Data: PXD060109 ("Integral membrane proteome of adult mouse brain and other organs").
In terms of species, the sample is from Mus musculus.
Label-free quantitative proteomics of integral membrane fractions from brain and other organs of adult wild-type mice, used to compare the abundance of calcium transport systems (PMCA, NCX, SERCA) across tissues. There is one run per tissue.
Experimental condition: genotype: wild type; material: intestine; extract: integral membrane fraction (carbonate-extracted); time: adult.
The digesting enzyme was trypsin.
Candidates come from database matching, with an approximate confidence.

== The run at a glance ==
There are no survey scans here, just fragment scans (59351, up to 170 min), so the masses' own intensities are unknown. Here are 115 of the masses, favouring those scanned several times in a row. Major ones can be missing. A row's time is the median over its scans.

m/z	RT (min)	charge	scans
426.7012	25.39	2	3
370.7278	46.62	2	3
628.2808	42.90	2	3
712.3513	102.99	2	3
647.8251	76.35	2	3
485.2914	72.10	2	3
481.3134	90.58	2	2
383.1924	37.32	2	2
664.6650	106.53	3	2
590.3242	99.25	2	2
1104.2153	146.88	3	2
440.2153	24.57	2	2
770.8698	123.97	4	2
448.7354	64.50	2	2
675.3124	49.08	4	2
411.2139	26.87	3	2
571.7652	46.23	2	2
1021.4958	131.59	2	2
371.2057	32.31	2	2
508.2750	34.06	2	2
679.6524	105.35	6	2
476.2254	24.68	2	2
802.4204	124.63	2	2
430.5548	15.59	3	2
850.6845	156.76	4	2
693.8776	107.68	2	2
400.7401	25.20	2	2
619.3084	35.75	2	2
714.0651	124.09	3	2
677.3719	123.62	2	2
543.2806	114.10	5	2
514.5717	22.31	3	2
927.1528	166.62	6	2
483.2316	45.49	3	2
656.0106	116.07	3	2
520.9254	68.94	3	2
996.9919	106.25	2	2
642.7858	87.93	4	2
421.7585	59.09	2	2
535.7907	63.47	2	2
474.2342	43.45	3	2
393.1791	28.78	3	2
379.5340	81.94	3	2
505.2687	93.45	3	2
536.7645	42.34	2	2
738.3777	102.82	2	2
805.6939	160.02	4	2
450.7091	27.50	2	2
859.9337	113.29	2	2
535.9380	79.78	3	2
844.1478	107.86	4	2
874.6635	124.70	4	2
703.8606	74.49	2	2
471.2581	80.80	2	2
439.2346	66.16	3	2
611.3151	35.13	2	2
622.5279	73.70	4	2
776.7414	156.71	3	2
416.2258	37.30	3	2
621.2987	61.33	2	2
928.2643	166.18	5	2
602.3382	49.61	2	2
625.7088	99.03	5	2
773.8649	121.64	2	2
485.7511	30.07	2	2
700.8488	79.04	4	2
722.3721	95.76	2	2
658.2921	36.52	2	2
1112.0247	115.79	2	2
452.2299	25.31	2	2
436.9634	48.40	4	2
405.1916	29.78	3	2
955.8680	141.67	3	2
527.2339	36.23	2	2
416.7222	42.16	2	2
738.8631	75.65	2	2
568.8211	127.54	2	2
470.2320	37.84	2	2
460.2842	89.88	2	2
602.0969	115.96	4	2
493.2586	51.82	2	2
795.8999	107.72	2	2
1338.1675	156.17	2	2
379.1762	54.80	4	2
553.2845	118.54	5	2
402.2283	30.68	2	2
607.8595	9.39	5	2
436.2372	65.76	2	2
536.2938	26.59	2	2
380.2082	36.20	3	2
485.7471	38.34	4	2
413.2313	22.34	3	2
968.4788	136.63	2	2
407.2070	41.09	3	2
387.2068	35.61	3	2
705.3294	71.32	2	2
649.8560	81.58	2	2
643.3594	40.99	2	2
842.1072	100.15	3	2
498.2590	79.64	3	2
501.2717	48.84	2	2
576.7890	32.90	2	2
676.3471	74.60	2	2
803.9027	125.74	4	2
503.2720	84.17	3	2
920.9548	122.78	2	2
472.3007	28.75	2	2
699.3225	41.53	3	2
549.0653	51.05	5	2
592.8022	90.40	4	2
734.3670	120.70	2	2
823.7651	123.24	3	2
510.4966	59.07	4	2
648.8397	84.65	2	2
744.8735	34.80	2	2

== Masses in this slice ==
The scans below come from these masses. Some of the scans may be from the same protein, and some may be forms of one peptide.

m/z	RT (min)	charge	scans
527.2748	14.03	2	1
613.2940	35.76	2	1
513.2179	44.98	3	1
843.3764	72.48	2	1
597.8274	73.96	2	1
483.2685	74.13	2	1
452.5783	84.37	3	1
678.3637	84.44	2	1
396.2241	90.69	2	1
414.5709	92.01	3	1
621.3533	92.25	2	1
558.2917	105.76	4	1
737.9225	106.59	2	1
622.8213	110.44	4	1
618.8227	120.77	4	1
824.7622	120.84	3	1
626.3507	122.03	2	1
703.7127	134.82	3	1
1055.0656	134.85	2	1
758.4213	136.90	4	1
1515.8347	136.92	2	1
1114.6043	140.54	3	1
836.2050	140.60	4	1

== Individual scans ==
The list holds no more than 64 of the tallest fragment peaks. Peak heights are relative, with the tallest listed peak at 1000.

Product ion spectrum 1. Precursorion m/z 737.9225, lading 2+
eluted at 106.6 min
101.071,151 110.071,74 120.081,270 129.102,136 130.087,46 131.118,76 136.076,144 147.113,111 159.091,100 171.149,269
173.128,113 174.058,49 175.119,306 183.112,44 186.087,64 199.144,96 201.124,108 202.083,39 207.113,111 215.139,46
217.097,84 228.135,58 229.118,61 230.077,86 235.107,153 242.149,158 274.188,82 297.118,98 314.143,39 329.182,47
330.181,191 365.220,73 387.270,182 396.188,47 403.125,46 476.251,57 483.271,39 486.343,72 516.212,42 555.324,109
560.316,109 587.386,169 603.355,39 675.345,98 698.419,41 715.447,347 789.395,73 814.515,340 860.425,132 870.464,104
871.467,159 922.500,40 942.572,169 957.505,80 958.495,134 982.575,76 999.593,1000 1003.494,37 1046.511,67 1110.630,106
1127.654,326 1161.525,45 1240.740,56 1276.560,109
Suggested sequence: FSLQGQVQTVLVR [99%]
Marked peaks: 175.119: y1, 274.188: y2, 387.270: y3, 486.343: y4, 587.386: y5, 715.447: y6, 814.515: y7, 942.572: y8, 999.593: y9, 1127.654: y10, 1240.740: y11, 235.107: b2, 476.251: b4, 698.419: y6-NH3, 982.575: y9-NH3, 1110.630: y10-NH3, 555.324: y10-H2O^2, 217.097: b2-H2O, 330.181: b3-H2O, 207.113: a2, 173.128: internal-SL-CO, 183.112: internal-SL-H2O, 186.087: internal-QG, 201.124: internal-SL, 228.135: internal-QV, 242.149: internal-LQ, 314.143: internal-QGQ, 329.182: internal-SLQ, 101.071: imm Q, 120.081: imm F

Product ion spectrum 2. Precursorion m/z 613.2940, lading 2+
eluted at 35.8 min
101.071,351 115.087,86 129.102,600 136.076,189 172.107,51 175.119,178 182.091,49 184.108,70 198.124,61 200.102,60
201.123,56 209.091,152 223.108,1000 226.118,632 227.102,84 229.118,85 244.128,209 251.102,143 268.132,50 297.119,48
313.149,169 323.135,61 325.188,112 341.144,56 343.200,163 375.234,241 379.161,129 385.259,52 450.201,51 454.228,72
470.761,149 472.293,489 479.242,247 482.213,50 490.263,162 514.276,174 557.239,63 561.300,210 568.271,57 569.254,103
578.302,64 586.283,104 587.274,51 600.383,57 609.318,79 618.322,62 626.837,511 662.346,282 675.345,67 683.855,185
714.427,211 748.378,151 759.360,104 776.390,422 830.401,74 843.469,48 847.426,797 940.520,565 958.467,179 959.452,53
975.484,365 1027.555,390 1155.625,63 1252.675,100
Suggested sequence: SYQANTADTVR [99%]
Marked peaks: 175.119: y1, 375.234: y3, 490.263: y4, 561.300: y5, 662.346: y6, 776.390: y7, 847.426: y8, 975.484: y9, 251.102: b2, 379.161: b3, 450.201: b4, 759.360: y7-NH3, 830.401: y8-NH3, 958.467: y9-NH3, 479.242: y9-H2O^2, 223.108: a2, 101.071: imm Q, 136.076: imm Y

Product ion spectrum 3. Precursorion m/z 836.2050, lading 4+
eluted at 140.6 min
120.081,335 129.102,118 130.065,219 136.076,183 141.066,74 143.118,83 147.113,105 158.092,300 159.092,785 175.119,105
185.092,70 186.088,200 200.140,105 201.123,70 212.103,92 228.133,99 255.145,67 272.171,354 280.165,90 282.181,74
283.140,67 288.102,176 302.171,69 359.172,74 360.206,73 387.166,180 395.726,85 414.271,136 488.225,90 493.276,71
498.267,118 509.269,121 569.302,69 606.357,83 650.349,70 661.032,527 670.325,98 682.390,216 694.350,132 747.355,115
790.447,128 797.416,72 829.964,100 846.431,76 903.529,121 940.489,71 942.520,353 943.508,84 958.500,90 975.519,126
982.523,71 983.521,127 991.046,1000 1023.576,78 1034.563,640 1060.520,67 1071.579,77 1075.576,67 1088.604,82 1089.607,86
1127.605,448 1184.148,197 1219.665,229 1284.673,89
Suggested sequence: NAPSLPNPLALWSPPQGPPRLDLLDLAPEPR [99%]
Marked peaks: 175.119: y1, 272.171: y2, 498.267: y4, 569.302: y5, 682.390: y6, 797.416: y7, 1023.576: y9, 829.964: y15^2, 942.520: y17^2, 991.046: y18^2, 661.032: y18^3, 1034.563: y19^2, 1127.605: y20^2, 1184.148: y21^2, 1219.665: y22^2, 186.088: b2, 283.140: b3, 694.350: b7, 975.519: b10, 1088.604: b11, 982.523: y18-NH3^2, 958.500: b10-NH3, 1071.579: b11-NH3, 158.092: a2, 255.145: a3, 185.092: internal-PS, 201.123: internal-SL, 212.103: internal-PN, 282.181: internal-PLA, 493.276: internal-PNPLA, 509.269: internal-PSLPN, 606.357: internal-PNPLAL, 159.092: imm W, 1089.607: b11 isotope

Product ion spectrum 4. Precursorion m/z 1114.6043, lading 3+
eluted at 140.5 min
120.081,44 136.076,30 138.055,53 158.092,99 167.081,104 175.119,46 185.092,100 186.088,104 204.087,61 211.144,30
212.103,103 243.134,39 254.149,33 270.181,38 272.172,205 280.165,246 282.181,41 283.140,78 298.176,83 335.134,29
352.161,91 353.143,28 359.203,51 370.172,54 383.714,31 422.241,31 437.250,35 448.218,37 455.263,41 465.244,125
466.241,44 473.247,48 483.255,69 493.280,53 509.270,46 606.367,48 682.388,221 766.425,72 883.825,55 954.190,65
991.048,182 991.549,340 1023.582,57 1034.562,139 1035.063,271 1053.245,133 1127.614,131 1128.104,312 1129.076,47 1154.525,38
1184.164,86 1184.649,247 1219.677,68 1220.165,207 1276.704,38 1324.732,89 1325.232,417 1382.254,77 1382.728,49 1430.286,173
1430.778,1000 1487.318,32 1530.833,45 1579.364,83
Same neutral mass as scan 3, in a different charge state and at about the same time. Recurring here: scan 3's b2, b3, y1, y2, y6, y9, y18^2 and y19^2.
Suggested sequence: NAPSLPNPLALWSPPQGPPRLDLLDLAPEPR [90%]
Marked peaks: 175.119: y1, 272.172: y2, 682.388: y6, 1023.582: y9, 991.048: y18^2, 1034.562: y19^2, 1324.732: y24^2, 1430.286: y26^2, 186.088: b2, 283.140: b3, 370.172: b4, 483.255: b5, 352.161: b4-H2O, 353.143: b4-NH3, 465.244: b5-H2O, 158.092: a2, 455.263: a5, 280.165: internal-PSL-H2O, 282.181: internal-PLA, 298.176: internal-PSL, 422.241: internal-LPNP, 493.280: internal-PNPLA, 509.270: internal-PSLPN, 991.549: y18^2 isotope, 1035.063: y19^2 isotope

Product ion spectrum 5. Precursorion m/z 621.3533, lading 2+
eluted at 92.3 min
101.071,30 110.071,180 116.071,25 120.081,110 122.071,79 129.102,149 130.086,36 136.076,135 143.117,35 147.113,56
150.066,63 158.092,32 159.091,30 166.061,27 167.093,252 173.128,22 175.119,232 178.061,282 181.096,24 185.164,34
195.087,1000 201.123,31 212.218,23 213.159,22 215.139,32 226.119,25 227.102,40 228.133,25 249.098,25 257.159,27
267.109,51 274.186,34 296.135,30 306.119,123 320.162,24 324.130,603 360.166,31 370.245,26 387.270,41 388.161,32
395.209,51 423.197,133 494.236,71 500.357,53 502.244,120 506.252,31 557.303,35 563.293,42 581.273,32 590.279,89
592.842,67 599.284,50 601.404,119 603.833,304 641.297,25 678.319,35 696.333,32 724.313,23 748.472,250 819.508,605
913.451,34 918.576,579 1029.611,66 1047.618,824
Suggested sequence: GHEVAFTILVR [99%]
Marked peaks: 175.119: y1, 274.186: y2, 387.270: y3, 500.357: y4, 601.404: y5, 748.472: y6, 819.508: y7, 918.576: y8, 1047.618: y9, 592.842: y10^2, 195.087: b2, 324.130: b3, 423.197: b4, 494.236: b5, 641.297: b6, 158.092: y1-NH3, 257.159: y2-NH3, 370.245: y3-NH3, 1029.611: y9-H2O, 306.119: b3-H2O, 167.093: a2, 296.135: a3, 185.164: internal-LV-CO, 213.159: internal-LV, 215.139: internal-TI, 249.098: internal-HE-H2O, 267.109: internal-HE, 320.162: internal-AFT, 110.071: imm H, 120.081: imm F

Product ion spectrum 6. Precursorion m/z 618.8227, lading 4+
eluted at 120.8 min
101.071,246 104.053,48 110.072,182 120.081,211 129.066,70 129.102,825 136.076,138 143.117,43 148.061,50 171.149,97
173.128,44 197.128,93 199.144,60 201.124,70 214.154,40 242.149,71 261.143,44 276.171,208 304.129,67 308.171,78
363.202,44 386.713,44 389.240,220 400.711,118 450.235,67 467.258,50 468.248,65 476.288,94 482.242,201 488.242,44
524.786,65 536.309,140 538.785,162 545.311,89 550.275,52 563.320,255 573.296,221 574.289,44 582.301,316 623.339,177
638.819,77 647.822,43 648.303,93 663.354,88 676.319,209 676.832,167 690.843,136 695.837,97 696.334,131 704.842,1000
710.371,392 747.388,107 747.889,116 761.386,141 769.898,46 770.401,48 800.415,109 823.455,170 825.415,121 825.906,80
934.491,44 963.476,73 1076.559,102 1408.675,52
Suggested sequence: LGHNQLHYLSMGGLQISSFKLE [99%]
Marked peaks: 148.061: y1, 261.143: y2, 389.240: y3, 536.309: y4, 623.339: y5, 710.371: y6, 823.455: y7, 308.171: b3, 550.275: b5, 663.354: b6, 800.415: b7, 400.711: b7^2, 963.476: b8, 482.242: b8^2, 1076.559: b9, 538.785: b9^2, 582.301: b10^2, 647.822: b11^2, 1408.675: b13, 704.842: b13^2, 761.386: b14^2, 825.415: b15^2, 934.491: y8-NH3, 467.258: y8-H2O^2, 573.296: b10-H2O^2, 638.819: b11-H2O^2, 695.837: b13-H2O^2, 696.334: b13-NH3^2, 143.117: a2, 173.128: internal-LS-CO, 201.124: internal-LS, 214.154: internal-QL-CO, 242.149: internal-QL, 276.171: internal-FK, 363.202: internal-SFK, 450.235: internal-SSFK, 476.288: internal-SFKL, 101.071: imm Q, 104.053: imm M, 110.072: imm H, 120.081: imm F, 136.076: imm Y

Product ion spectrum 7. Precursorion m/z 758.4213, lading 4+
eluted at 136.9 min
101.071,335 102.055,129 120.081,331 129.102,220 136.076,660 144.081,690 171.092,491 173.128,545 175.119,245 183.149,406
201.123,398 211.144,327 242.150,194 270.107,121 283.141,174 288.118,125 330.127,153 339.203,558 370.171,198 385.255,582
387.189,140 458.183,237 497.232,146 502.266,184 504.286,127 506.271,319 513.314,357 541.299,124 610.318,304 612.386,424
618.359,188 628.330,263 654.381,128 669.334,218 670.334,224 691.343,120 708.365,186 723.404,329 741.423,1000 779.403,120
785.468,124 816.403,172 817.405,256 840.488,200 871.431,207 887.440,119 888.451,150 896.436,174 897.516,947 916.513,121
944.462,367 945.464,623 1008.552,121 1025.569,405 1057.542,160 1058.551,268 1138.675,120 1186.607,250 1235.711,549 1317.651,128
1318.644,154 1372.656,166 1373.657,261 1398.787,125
Suggested sequence: SLADQLLIAPANSPLQYPLQGVEVQPLR [99%]
Marked peaks: 175.119: y1, 385.255: y3, 513.314: y4, 612.386: y5, 840.488: y7, 897.516: y8, 1025.569: y9, 1138.675: y10, 1235.711: y11, 618.359: y11^2, 1398.787: y12, 201.123: b2, 387.189: b4, 628.330: b6, 741.423: b7, 1008.552: y9-NH3, 504.286: y9-H2O^2, 497.232: b5-H2O, 610.318: b6-H2O, 723.404: b7-H2O, 173.128: a2, 183.149: internal-PL-CO, 211.144: internal-PL, 242.150: internal-QL, 283.141: internal-PAN, 339.203: internal-PLQ, 370.171: internal-PANS, 502.266: internal-PLQY, 101.071: imm Q, 102.055: imm E, 136.076: imm Y

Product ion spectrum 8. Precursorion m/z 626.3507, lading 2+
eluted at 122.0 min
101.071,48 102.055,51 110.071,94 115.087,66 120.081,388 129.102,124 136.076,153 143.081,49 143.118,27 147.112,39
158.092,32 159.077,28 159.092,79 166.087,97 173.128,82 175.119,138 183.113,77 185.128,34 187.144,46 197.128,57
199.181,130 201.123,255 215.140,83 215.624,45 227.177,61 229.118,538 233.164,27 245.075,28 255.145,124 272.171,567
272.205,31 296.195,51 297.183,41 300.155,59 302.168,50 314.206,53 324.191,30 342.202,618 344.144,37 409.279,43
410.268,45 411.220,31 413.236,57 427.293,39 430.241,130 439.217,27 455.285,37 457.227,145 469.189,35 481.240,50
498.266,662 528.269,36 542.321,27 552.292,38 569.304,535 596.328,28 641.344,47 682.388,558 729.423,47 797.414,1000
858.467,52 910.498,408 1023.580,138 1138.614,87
Relative to scan 3, this peptide measures about 2090.10 Da lighter. Shared peaks include scan 3's y1, y2, y4, y5, y6, y7 and y9.
Suggested sequence: LDLLDLAPEPR [99%]
Marked peaks: 175.119: y1, 272.171: y2, 498.266: y4, 569.304: y5, 682.388: y6, 797.414: y7, 910.498: y8, 1023.580: y9, 1138.614: y10, 229.118: b2, 342.202: b3, 455.285: b4, 158.092: y1-NH3, 255.145: y2-NH3, 481.240: y4-NH3, 324.191: b3-H2O, 201.123: a2, 314.206: a3, 427.293: a4, 185.128: internal-LA, 199.181: internal-LL-CO, 227.177: internal-LL, 300.155: internal-DLA, 413.236: internal-LDLA, 457.227: internal-DLLD, 102.055: imm E

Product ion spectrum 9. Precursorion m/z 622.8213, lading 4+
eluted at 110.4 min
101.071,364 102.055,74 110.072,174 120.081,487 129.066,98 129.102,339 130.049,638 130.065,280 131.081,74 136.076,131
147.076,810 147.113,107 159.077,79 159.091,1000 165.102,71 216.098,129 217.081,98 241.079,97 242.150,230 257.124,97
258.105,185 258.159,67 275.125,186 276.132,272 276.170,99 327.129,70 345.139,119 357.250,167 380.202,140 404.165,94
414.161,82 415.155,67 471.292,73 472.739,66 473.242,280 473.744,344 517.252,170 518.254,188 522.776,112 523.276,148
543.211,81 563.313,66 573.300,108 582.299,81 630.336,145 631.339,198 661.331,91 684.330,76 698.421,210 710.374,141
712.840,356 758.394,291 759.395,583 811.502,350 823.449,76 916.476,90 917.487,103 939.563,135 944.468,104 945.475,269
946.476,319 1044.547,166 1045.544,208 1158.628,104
Relative to scan 6, the neutral mass is about 15.99 Da heavier. Recurring here: scan 6's b10^2, y6 and y7. Shifted by that mass, divided by the ion's charge: that scan's b13^2 to 712.840.
Suggested sequence: LGHNQLHYLSM[+15.9949]GGLQISSFKLE [60%]; else something else [40%]
Marked peaks: 710.374: y6, 823.449: y7, 582.299: b10^2, 684.330: b12^2, 712.840: b13^2, 130.049: y1-H2O, 945.475: b8-H2O, 473.242: b8-H2O^2, 573.300: b10-H2O^2, 101.071: imm Q, 102.055: imm E, 110.072: imm H, 120.081: imm F, 136.076: imm Y, 946.476: b8-H2O isotope
Probable second peptide in the scan: SAFQINLNPLK, charge 2, m/z 622.85; its peaks: 147.113: y1, 159.077: b2, 357.250: y3, 471.292: y4, 661.331: b6, 698.421: y6, 811.502: y7, 939.563: y8

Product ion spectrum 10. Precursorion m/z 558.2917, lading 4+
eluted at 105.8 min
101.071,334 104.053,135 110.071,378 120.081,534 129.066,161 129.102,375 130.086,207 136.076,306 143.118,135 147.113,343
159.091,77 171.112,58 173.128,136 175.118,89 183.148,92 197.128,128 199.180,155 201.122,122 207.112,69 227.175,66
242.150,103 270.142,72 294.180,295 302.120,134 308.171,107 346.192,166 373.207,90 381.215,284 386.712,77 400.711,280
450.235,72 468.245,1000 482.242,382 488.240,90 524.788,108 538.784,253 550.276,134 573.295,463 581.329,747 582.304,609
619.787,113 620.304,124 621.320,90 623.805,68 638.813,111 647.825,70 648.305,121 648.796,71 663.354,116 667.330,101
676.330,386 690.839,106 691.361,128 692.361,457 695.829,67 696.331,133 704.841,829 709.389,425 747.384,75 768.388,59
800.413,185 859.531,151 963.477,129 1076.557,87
Compared with scan 6, the neutral mass is about 242.12 Da lighter. The peaks in common include scan 6's b7^2, b8, b8^2, b9, b9^2, b10^2, b11^2 and b13^2. Shifted by that mass: scan 6's y3 to 147.113 (y1 here), y4 to 294.180 (y2 here), y5 to 381.215 (y3 here), y6 to 468.245 (y4 here), y7 to 581.329 (y5 here).
Suggested sequence: LGHNQLHYLSMGGLQISSFK [99%]
Marked peaks: 147.113: y1, 294.180: y2, 381.215: y3, 468.245: y4, 581.329: y5, 709.389: y6, 171.112: b2, 308.171: b3, 550.276: b5, 663.354: b6, 800.413: b7, 400.711: b7^2, 963.477: b8, 482.242: b8^2, 1076.557: b9, 538.784: b9^2, 582.304: b10^2, 647.825: b11^2, 676.330: b12^2, 704.841: b13^2, 129.102: y1-H2O, 130.086: y1-NH3, 450.235: y4-H2O, 692.361: y6-NH3, 346.192: y6-H2O^2, 573.295: b10-H2O^2, 638.813: b11-H2O^2, 667.330: b12-H2O^2, 696.331: b13-NH3^2, 143.118: a2, 173.128: internal-LS-CO, 201.122: internal-LS, 242.150: internal-QL, 101.071: imm Q, 104.053: imm M, 110.071: imm H, 120.081: imm F, 136.076: imm Y

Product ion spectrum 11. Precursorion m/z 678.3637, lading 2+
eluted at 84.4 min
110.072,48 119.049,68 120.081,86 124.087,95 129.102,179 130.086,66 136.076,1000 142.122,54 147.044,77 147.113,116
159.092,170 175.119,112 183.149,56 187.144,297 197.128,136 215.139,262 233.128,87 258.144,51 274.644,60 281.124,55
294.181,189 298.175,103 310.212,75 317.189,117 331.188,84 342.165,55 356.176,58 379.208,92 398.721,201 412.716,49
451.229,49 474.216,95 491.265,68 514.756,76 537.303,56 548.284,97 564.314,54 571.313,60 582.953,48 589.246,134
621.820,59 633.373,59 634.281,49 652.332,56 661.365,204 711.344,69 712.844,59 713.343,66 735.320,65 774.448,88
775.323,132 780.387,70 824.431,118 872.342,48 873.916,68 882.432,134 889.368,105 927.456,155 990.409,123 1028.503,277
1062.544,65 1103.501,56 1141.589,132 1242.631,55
Suggested sequence: ITITFQDKDFK [99%]
Marked peaks: 147.113: y1, 294.181: y2, 537.303: y4, 652.332: y5, 780.387: y6, 927.456: y7, 1028.503: y8, 514.756: y8^2, 1141.589: y9, 1242.631: y10, 621.820: y10^2, 215.139: b2, 1062.544: b9, 129.102: y1-H2O, 130.086: y1-NH3, 197.128: b2-H2O, 310.212: b3-H2O, 187.144: a2, 120.081: imm F

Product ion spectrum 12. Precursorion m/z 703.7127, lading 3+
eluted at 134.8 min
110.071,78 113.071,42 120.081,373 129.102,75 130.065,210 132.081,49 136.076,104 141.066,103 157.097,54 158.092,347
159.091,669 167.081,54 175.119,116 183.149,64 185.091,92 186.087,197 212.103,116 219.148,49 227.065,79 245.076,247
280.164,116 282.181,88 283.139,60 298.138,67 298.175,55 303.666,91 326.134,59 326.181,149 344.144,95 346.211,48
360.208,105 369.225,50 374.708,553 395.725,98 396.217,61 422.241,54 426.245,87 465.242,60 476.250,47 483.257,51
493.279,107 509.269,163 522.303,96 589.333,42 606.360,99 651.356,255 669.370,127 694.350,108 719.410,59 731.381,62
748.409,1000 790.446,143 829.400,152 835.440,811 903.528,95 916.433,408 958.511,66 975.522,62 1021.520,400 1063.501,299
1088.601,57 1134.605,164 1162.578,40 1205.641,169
Against scan 3, this peptide measures about 1232.67 Da lighter. Shared peaks include scan 3's b2, b3, b7, b10, b11 and y1. Moved by the same mass, divided by the ion's charge: scan 3's y17^2 to 326.181 (y6^2 here), y18^2 to 374.708 (y7^2 here).
Suggested sequence: NAPSLPNPLALWSPPQGPPR [99%]
Marked peaks: 175.119: y1, 369.225: y3, 426.245: y4, 651.356: y6, 326.181: y6^2, 748.409: y7, 374.708: y7^2, 835.440: y8, 1021.520: y9, 1134.605: y10, 1205.641: y11, 186.087: b2, 283.139: b3, 483.257: b5, 694.350: b7, 975.522: b10, 1088.601: b11, 731.381: y7-NH3, 465.242: b5-H2O, 158.092: a2, 157.097: internal-PS-CO, 167.081: internal-PS-H2O, 185.091: internal-PS, 212.103: internal-PN, 280.164: internal-PSL-H2O, 282.181: internal-PLA, 298.175: internal-PSL, 422.241: internal-LPNP, 493.279: internal-PNPLA, 509.269: internal-PSLPN, 606.360: internal-PNPLAL, 159.091: imm W

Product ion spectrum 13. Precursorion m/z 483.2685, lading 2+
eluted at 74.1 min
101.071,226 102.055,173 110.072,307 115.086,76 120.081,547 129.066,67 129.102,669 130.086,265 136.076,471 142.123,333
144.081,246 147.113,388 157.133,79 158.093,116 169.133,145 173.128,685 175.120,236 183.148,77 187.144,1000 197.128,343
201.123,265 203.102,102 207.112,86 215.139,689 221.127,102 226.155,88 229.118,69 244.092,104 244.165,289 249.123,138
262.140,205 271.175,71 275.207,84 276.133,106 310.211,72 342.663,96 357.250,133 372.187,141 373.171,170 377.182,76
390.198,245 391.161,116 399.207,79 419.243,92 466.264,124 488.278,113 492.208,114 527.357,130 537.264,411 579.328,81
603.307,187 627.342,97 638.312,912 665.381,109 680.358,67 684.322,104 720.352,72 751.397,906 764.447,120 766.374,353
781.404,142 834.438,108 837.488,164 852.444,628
Compared with scan 11, the neutral mass is about 390.19 Da lighter. Shared peaks include scan 11's b2 and y1. Shifted by that mass: scan 11's y5 to 262.140 (y2 here), y6 to 390.198 (y3 here), y7 to 537.264 (y4 here), y8 to 638.312 (y5 here), y9 to 751.397 (y6 here).
Suggested sequence: ITITFQDK [99%]
Marked peaks: 147.113: y1, 262.140: y2, 390.198: y3, 537.264: y4, 638.312: y5, 751.397: y6, 852.444: y7, 215.139: b2, 129.102: y1-H2O, 130.086: y1-NH3, 372.187: y3-H2O, 373.171: y3-NH3, 834.438: y7-H2O, 197.128: b2-H2O, 310.211: b3-H2O, 187.144: a2, 221.127: internal-TF-CO, 244.092: internal-QD, 249.123: internal-TF, 276.133: internal-FQ, 377.182: internal-TFQ, 391.161: internal-FQD, 492.208: internal-TFQD, 101.071: imm Q, 120.081: imm F

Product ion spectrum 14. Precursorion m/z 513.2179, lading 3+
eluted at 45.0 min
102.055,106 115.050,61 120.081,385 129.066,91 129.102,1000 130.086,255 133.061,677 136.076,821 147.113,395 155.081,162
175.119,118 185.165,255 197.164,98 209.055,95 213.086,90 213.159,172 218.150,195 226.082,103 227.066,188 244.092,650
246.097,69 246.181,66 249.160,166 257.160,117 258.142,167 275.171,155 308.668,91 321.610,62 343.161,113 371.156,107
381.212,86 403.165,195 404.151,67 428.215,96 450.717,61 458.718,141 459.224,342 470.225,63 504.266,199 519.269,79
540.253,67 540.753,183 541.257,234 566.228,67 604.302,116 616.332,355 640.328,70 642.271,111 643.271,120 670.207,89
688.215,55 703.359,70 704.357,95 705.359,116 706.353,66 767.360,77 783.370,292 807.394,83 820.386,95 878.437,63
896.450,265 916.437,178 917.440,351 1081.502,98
Suggested sequence: ENHM[+15.9949]C[+57.0215]FSPGSEVK [99%]
Marked peaks: 147.113: y1, 246.181: y2, 616.332: y6, 308.668: y6^2, 703.359: y7, 244.092: b2, 688.215: b5, 129.102: y1-H2O, 130.086: y1-NH3, 226.082: b2-H2O, 227.066: b2-NH3, 670.207: b5-H2O, 102.055: a1, 371.156: internal-PGSE, 470.225: internal-PGSEV, 120.081: imm F

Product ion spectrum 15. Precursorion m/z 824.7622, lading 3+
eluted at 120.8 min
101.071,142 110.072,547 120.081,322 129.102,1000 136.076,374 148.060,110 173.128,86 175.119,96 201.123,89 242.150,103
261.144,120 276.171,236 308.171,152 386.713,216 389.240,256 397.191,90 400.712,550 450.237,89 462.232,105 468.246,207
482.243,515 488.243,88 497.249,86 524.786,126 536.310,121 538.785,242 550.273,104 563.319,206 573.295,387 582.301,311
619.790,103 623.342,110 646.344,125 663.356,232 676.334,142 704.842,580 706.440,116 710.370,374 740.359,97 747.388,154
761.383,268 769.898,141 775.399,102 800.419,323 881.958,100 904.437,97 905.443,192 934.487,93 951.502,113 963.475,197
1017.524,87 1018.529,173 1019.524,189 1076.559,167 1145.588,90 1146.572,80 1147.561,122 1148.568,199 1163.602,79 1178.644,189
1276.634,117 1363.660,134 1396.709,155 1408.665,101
The same neutral mass as scan 6, in a different charge state and at about the same time. The peaks in common include that scan's b13^2, b14^2, y1, y2, y3, y4, y5 and y6.
Suggested sequence: LGHNQLHYLSMGGLQISSFKLE [99%]
Marked peaks: 148.060: y1, 261.144: y2, 389.240: y3, 536.310: y4, 623.342: y5, 710.370: y6, 951.502: y8, 1178.644: y11, 1396.709: y13, 308.171: b3, 550.273: b5, 663.356: b6, 800.419: b7, 400.712: b7^2, 963.475: b8, 482.243: b8^2, 1076.559: b9, 538.785: b9^2, 1163.602: b10, 582.301: b10^2, 676.334: b12^2, 1408.665: b13, 704.842: b13^2, 761.383: b14^2, 881.958: b16^2, 934.487: y8-NH3, 646.344: y12-H2O^2, 1017.524: y18-NH3^2, 1145.588: b10-H2O, 1146.572: b10-NH3, 573.295: b10-H2O^2, 1276.634: b11-H2O, 173.128: internal-LS-CO, 201.123: internal-LS, 242.150: internal-QL, 276.171: internal-FK, 450.237: internal-SSFK, 101.071: imm Q, 110.072: imm H, 120.081: imm F, 136.076: imm Y

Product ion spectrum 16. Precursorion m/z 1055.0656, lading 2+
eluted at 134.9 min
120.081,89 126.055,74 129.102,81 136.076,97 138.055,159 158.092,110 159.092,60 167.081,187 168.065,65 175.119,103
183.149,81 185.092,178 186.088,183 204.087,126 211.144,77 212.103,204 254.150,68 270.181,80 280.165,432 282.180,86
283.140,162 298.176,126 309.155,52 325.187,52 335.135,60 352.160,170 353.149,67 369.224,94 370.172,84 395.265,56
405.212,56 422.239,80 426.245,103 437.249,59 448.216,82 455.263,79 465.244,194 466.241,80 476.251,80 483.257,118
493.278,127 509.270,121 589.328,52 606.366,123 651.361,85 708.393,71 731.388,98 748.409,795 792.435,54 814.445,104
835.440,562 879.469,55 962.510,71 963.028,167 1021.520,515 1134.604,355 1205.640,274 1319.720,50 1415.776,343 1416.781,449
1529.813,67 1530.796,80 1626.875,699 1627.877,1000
Same neutral mass as scan 12, in a different charge state and at about the same time. Shared peaks include that scan's y3, y4, y6, y7, y8, y9, y10 and y11.
Suggested sequence: NAPSLPNPLALWSPPQGPPR [99%]
Marked peaks: 175.119: y1, 369.224: y3, 426.245: y4, 651.361: y6, 748.409: y7, 835.440: y8, 1021.520: y9, 1134.604: y10, 1205.640: y11, 1415.776: y13, 708.393: y13^2, 1529.813: y14, 1626.875: y15, 186.088: b2, 283.140: b3, 370.172: b4, 483.257: b5, 731.388: y7-NH3, 352.160: b4-H2O, 353.149: b4-NH3, 465.244: b5-H2O, 158.092: a2, 455.263: a5, 167.081: internal-PS-H2O, 183.149: internal-LP-CO, 185.092: internal-PS, 211.144: internal-LP, 212.103: internal-PN, 280.165: internal-PSL-H2O, 282.180: internal-PLA, 298.176: internal-PSL, 309.155: internal-PNP, 325.187: internal-LPN, 395.265: internal-PLAL, 422.239: internal-LPNP, 493.278: internal-PNPLA, 509.270: internal-PSLPN, 159.092: imm W, 1416.781: y13 isotope, 1627.877: y15 isotope

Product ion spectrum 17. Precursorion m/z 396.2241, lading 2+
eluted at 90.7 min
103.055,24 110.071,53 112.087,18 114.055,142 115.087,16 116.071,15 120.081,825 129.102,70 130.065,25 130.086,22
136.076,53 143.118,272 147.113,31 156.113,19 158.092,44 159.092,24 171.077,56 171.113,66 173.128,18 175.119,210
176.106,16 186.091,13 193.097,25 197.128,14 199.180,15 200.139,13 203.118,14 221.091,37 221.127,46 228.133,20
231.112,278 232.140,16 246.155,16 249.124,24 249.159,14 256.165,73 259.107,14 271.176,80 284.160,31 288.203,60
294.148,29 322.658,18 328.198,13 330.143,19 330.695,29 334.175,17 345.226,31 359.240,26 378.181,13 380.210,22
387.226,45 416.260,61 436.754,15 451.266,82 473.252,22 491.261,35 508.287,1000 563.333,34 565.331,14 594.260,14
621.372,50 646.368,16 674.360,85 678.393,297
Suggested sequence: [+42.0106]-AGLGYLR [99%]
Marked peaks: 175.119: y1, 288.203: y2, 451.266: y3, 508.287: y4, 621.372: y5, 678.393: y6, 114.055: b1, 171.077: b2, 284.160: b3, 158.092: y1-NH3, 271.176: y2-NH3, 491.261: y4-NH3, 256.165: a3, 143.118: internal-GL-CO, 171.113: internal-GL, 193.097: internal-GY-CO, 221.091: internal-GY, 228.133: internal-GLG, 334.175: internal-LGY, 112.087: imm R-NH3, 136.076: imm Y

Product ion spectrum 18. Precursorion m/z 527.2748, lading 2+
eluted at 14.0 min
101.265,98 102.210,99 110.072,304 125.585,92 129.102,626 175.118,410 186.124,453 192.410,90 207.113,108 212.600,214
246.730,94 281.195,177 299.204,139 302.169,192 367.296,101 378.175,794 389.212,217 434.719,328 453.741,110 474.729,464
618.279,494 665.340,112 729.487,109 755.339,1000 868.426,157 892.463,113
Suggested sequence: GKIHNDVDR [99%]
Marked peaks: 175.118: y1, 389.212: y3, 618.279: y5, 755.339: y6, 378.175: y6^2, 868.426: y7, 434.719: y7^2, 186.124: b2, 299.204: b3, 665.340: b6, 281.195: b3-H2O, 110.072: imm H

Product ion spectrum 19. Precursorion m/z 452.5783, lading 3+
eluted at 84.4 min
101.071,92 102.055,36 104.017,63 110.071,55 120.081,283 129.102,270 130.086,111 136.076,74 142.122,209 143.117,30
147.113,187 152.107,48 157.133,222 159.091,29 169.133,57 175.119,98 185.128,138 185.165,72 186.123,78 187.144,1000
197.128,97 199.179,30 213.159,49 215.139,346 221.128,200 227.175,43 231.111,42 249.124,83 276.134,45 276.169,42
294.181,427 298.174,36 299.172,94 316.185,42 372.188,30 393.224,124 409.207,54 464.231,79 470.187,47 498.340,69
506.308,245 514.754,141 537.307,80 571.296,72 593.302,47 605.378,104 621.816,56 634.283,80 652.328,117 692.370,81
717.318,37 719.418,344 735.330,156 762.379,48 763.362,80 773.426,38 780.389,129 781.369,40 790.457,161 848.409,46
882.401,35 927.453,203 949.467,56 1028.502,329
Same neutral mass as scan 11, at another charge and at about the same time. The peaks in common include that scan's y2, y4, y5, y6, y7, y8, y8^2 and y10^2.
Suggested sequence: ITITFQDKDFK [99%]
Marked peaks: 147.113: y1, 294.181: y2, 409.207: y3, 537.307: y4, 652.328: y5, 780.389: y6, 927.453: y7, 464.231: y7^2, 1028.502: y8, 514.754: y8^2, 571.296: y9^2, 621.816: y10^2, 215.139: b2, 129.102: y1-H2O, 130.086: y1-NH3, 276.169: y2-H2O, 762.379: y6-H2O, 763.362: y6-NH3, 197.128: b2-H2O, 187.144: a2, 221.128: internal-TF-CO, 231.111: internal-TF-H2O, 249.124: internal-TF, 276.134: internal-FQ, 298.174: internal-TIT-H2O, 316.185: internal-TIT, 372.188: internal-QDK, 101.071: imm Q, 120.081: imm F
Probable second peptide in the scan: LANVLFAR, charge 2, m/z 452.27; its peaks: 175.119: y1, 185.128: b2, 299.172: b3, 393.224: y3, 506.308: y4, 605.378: y5, 719.418: y6, 790.457: y7

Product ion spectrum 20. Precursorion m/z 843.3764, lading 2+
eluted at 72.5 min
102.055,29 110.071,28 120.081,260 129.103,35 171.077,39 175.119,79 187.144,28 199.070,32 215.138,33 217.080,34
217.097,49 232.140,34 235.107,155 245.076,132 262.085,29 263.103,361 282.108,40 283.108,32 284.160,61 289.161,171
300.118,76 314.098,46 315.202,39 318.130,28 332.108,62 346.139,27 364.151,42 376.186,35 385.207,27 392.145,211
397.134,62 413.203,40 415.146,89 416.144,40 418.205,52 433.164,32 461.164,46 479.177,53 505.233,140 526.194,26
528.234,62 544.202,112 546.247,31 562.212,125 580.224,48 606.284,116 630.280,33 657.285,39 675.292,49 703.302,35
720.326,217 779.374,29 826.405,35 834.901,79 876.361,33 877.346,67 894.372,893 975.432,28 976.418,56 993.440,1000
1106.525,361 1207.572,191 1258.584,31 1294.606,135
Suggested sequence: FDESTIVC[+71.0371]NTSEGGR [90%]
Marked peaks: 175.119: y1, 232.140: y2, 289.161: y3, 418.205: y4, 505.233: y5, 606.284: y6, 720.326: y7, 894.372: y8, 993.440: y9, 1106.525: y10, 1207.572: y11, 1294.606: y12, 263.103: b2, 392.145: b3, 479.177: b4, 580.224: b5, 703.302: y7-NH3, 876.361: y8-H2O, 877.346: y8-NH3, 975.432: y9-H2O, 976.418: y9-NH3, 461.164: b4-H2O, 562.212: b5-H2O, 675.292: b6-H2O, 235.107: a2, 364.151: a3, 187.144: internal-TI-CO, 199.070: internal-ES-H2O, 215.138: internal-TI, 217.080: internal-ES, 245.076: internal-DE, 300.118: internal-EST-H2O, 314.098: internal-DES-H2O, 318.130: internal-EST, 332.108: internal-DES, 102.055: imm E, 120.081: imm F

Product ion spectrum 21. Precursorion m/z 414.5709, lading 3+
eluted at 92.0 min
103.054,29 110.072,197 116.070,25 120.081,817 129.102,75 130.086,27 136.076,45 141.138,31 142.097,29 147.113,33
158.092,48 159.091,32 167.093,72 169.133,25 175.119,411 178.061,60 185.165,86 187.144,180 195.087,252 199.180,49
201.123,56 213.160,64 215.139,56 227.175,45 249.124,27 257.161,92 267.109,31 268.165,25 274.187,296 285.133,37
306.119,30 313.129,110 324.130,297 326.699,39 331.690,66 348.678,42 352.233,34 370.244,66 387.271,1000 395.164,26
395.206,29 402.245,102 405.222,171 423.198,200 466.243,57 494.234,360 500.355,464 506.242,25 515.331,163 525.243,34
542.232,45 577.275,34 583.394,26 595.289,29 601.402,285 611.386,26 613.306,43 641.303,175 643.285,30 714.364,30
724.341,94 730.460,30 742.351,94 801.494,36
Same neutral mass as scan 5, in a different charge state and at about the same time. Recurring here: that scan's b4, b5, b6, y1, y2, y3, y4 and y5.
Suggested sequence: GHEVAFTILVR [99%]
Marked peaks: 175.119: y1, 274.187: y2, 387.271: y3, 500.355: y4, 601.402: y5, 195.087: b2, 324.130: b3, 423.198: b4, 494.234: b5, 641.303: b6, 742.351: b7, 158.092: y1-NH3, 257.161: y2-NH3, 370.244: y3-NH3, 583.394: y5-H2O, 730.460: y6-H2O, 801.494: y7-H2O, 306.119: b3-H2O, 724.341: b7-H2O, 167.093: a2, 395.206: a4, 466.243: a5, 613.306: a6, 185.165: internal-LV-CO, 187.144: internal-TI-CO, 199.180: internal-IL-CO, 213.160: internal-LV, 215.139: internal-TI, 227.175: internal-IL, 249.124: internal-FT, 267.109: internal-HE, 110.072: imm H, 120.081: imm F

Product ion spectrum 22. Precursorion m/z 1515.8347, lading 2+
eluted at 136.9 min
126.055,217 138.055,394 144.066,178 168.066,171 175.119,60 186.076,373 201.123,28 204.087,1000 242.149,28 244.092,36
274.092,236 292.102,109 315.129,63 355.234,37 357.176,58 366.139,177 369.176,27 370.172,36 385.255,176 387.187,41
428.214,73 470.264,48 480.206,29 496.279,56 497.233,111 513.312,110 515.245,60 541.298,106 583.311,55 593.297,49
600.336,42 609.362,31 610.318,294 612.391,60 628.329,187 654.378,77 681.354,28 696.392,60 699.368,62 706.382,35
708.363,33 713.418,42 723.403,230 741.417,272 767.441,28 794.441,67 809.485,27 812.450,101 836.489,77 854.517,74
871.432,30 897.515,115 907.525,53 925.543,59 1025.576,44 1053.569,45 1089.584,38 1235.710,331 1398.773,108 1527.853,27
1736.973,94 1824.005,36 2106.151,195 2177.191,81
The same neutral mass as scan 7, at another charge and at about the same time. Recurring here: scan 7's y1, y3, y4, y5, y8, y9, y11 and y12.
Suggested sequence: SLADQLLIAPANSPLQYPLQGVEVQPLR [98%]
Marked peaks: 175.119: y1, 385.255: y3, 513.312: y4, 612.391: y5, 897.515: y8, 1025.576: y9, 1235.710: y11, 1398.773: y12, 1736.973: y15, 1824.005: y16, 2106.151: y19, 1053.569: y19^2, 2177.191: y20, 201.123: b2, 387.187: b4, 515.245: b5, 628.329: b6, 741.417: b7, 925.543: b9, 369.176: b4-H2O, 497.233: b5-H2O, 610.318: b6-H2O, 723.403: b7-H2O, 836.489: b8-H2O, 907.525: b9-H2O, 600.336: a6, 713.418: a7, 242.149: internal-QL, 244.092: internal-DQ, 315.129: internal-ADQ, 355.234: internal-QLL, 357.176: internal-DQL, 370.172: internal-PANS, 428.214: internal-LADQ, 470.264: internal-DQLL

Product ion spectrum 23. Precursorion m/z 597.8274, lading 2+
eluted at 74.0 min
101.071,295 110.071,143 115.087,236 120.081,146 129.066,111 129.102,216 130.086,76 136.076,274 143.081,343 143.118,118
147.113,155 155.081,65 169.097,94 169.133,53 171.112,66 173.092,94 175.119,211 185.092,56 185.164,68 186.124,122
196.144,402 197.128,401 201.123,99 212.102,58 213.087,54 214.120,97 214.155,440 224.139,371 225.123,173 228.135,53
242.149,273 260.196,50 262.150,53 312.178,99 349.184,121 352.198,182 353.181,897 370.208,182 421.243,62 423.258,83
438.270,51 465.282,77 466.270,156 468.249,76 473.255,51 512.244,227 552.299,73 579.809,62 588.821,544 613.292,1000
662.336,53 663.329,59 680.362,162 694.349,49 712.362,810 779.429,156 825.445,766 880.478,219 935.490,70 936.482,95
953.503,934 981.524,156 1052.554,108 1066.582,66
Suggested sequence: QLQLVTYSSR [99%]
Marked peaks: 175.119: y1, 262.150: y2, 349.184: y3, 512.244: y4, 613.292: y5, 712.362: y6, 825.445: y7, 953.503: y8, 1066.582: y9, 242.149: b2, 370.208: b3, 694.349: y6-H2O, 935.490: y8-H2O, 936.482: y8-NH3, 468.249: y8-H2O^2, 224.139: b2-H2O, 225.123: b2-NH3, 352.198: b3-H2O, 353.181: b3-NH3, 465.282: b4-H2O, 101.071: a1, 214.155: a2, 588.821: parent-H2O^2, 201.123: internal-VT, 136.076: imm Y

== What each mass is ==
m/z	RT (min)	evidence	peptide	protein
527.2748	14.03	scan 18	GKIHNDVDR	Lgals2
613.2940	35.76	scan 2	SYQANTADTVR	B4galnt1
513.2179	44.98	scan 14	ENHM[+15.9949]C[+57.0215]FSPGSEVK	Lgals2
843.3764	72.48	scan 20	FDESTIVC[+71.0371]NTSEGGR	Lgals2
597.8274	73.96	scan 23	QLQLVTYSSR	B4galnt1
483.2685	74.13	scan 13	ITITFQDK	Lgals2
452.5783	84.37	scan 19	ITITFQDKDFK	Lgals2
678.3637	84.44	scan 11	ITITFQDKDFK	Lgals2
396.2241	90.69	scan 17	[+42.0106]-AGLGYLR	a variant or close relative of B4galnt1
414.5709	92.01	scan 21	GHEVAFTILVR	B4galnt1
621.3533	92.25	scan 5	GHEVAFTILVR	B4galnt1
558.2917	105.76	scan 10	LGHNQLHYLSMGGLQISSFK	Lgals2
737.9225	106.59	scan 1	FSLQGQVQTVLVR	Tmem82
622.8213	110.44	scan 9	LGHNQLHYLSM[+15.9949]GGLQISSFKLE (uncertain)	Lgals2, if the peptide is right
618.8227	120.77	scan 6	LGHNQLHYLSMGGLQISSFKLE	Lgals2
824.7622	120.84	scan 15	LGHNQLHYLSMGGLQISSFKLE	Lgals2
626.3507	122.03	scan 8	LDLLDLAPEPR	B4galnt1
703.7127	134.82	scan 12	NAPSLPNPLALWSPPQGPPR	B4galnt1
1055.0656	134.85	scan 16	NAPSLPNPLALWSPPQGPPR	B4galnt1
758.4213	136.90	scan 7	SLADQLLIAPANSPLQYPLQGVEVQPLR	B4galnt1
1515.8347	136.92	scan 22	SLADQLLIAPANSPLQYPLQGVEVQPLR	B4galnt1
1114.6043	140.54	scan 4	NAPSLPNPLALWSPPQGPPRLDLLDLAPEPR	B4galnt1
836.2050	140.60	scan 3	NAPSLPNPLALWSPPQGPPRLDLLDLAPEPR	B4galnt1

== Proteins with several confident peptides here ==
- Scans 2, 3, 4, 5, 7, 8, 12, 16, 17, 21, 22 and 23: 8 peptides of Beta-1,4 N-acetylgalactosaminyltransferase 1 (B4galnt1, Q09200) or of its close relatives.
- Scans 6, 10, 11, 13, 14, 15, 18, 19 and 20: 7 peptides of Galectin-2 (Lgals2, Q9CQW5). These scans cover residues 22-30, 50-64, 71-94 and 109-130 of its 130 residues. Scan 9 may belong here too.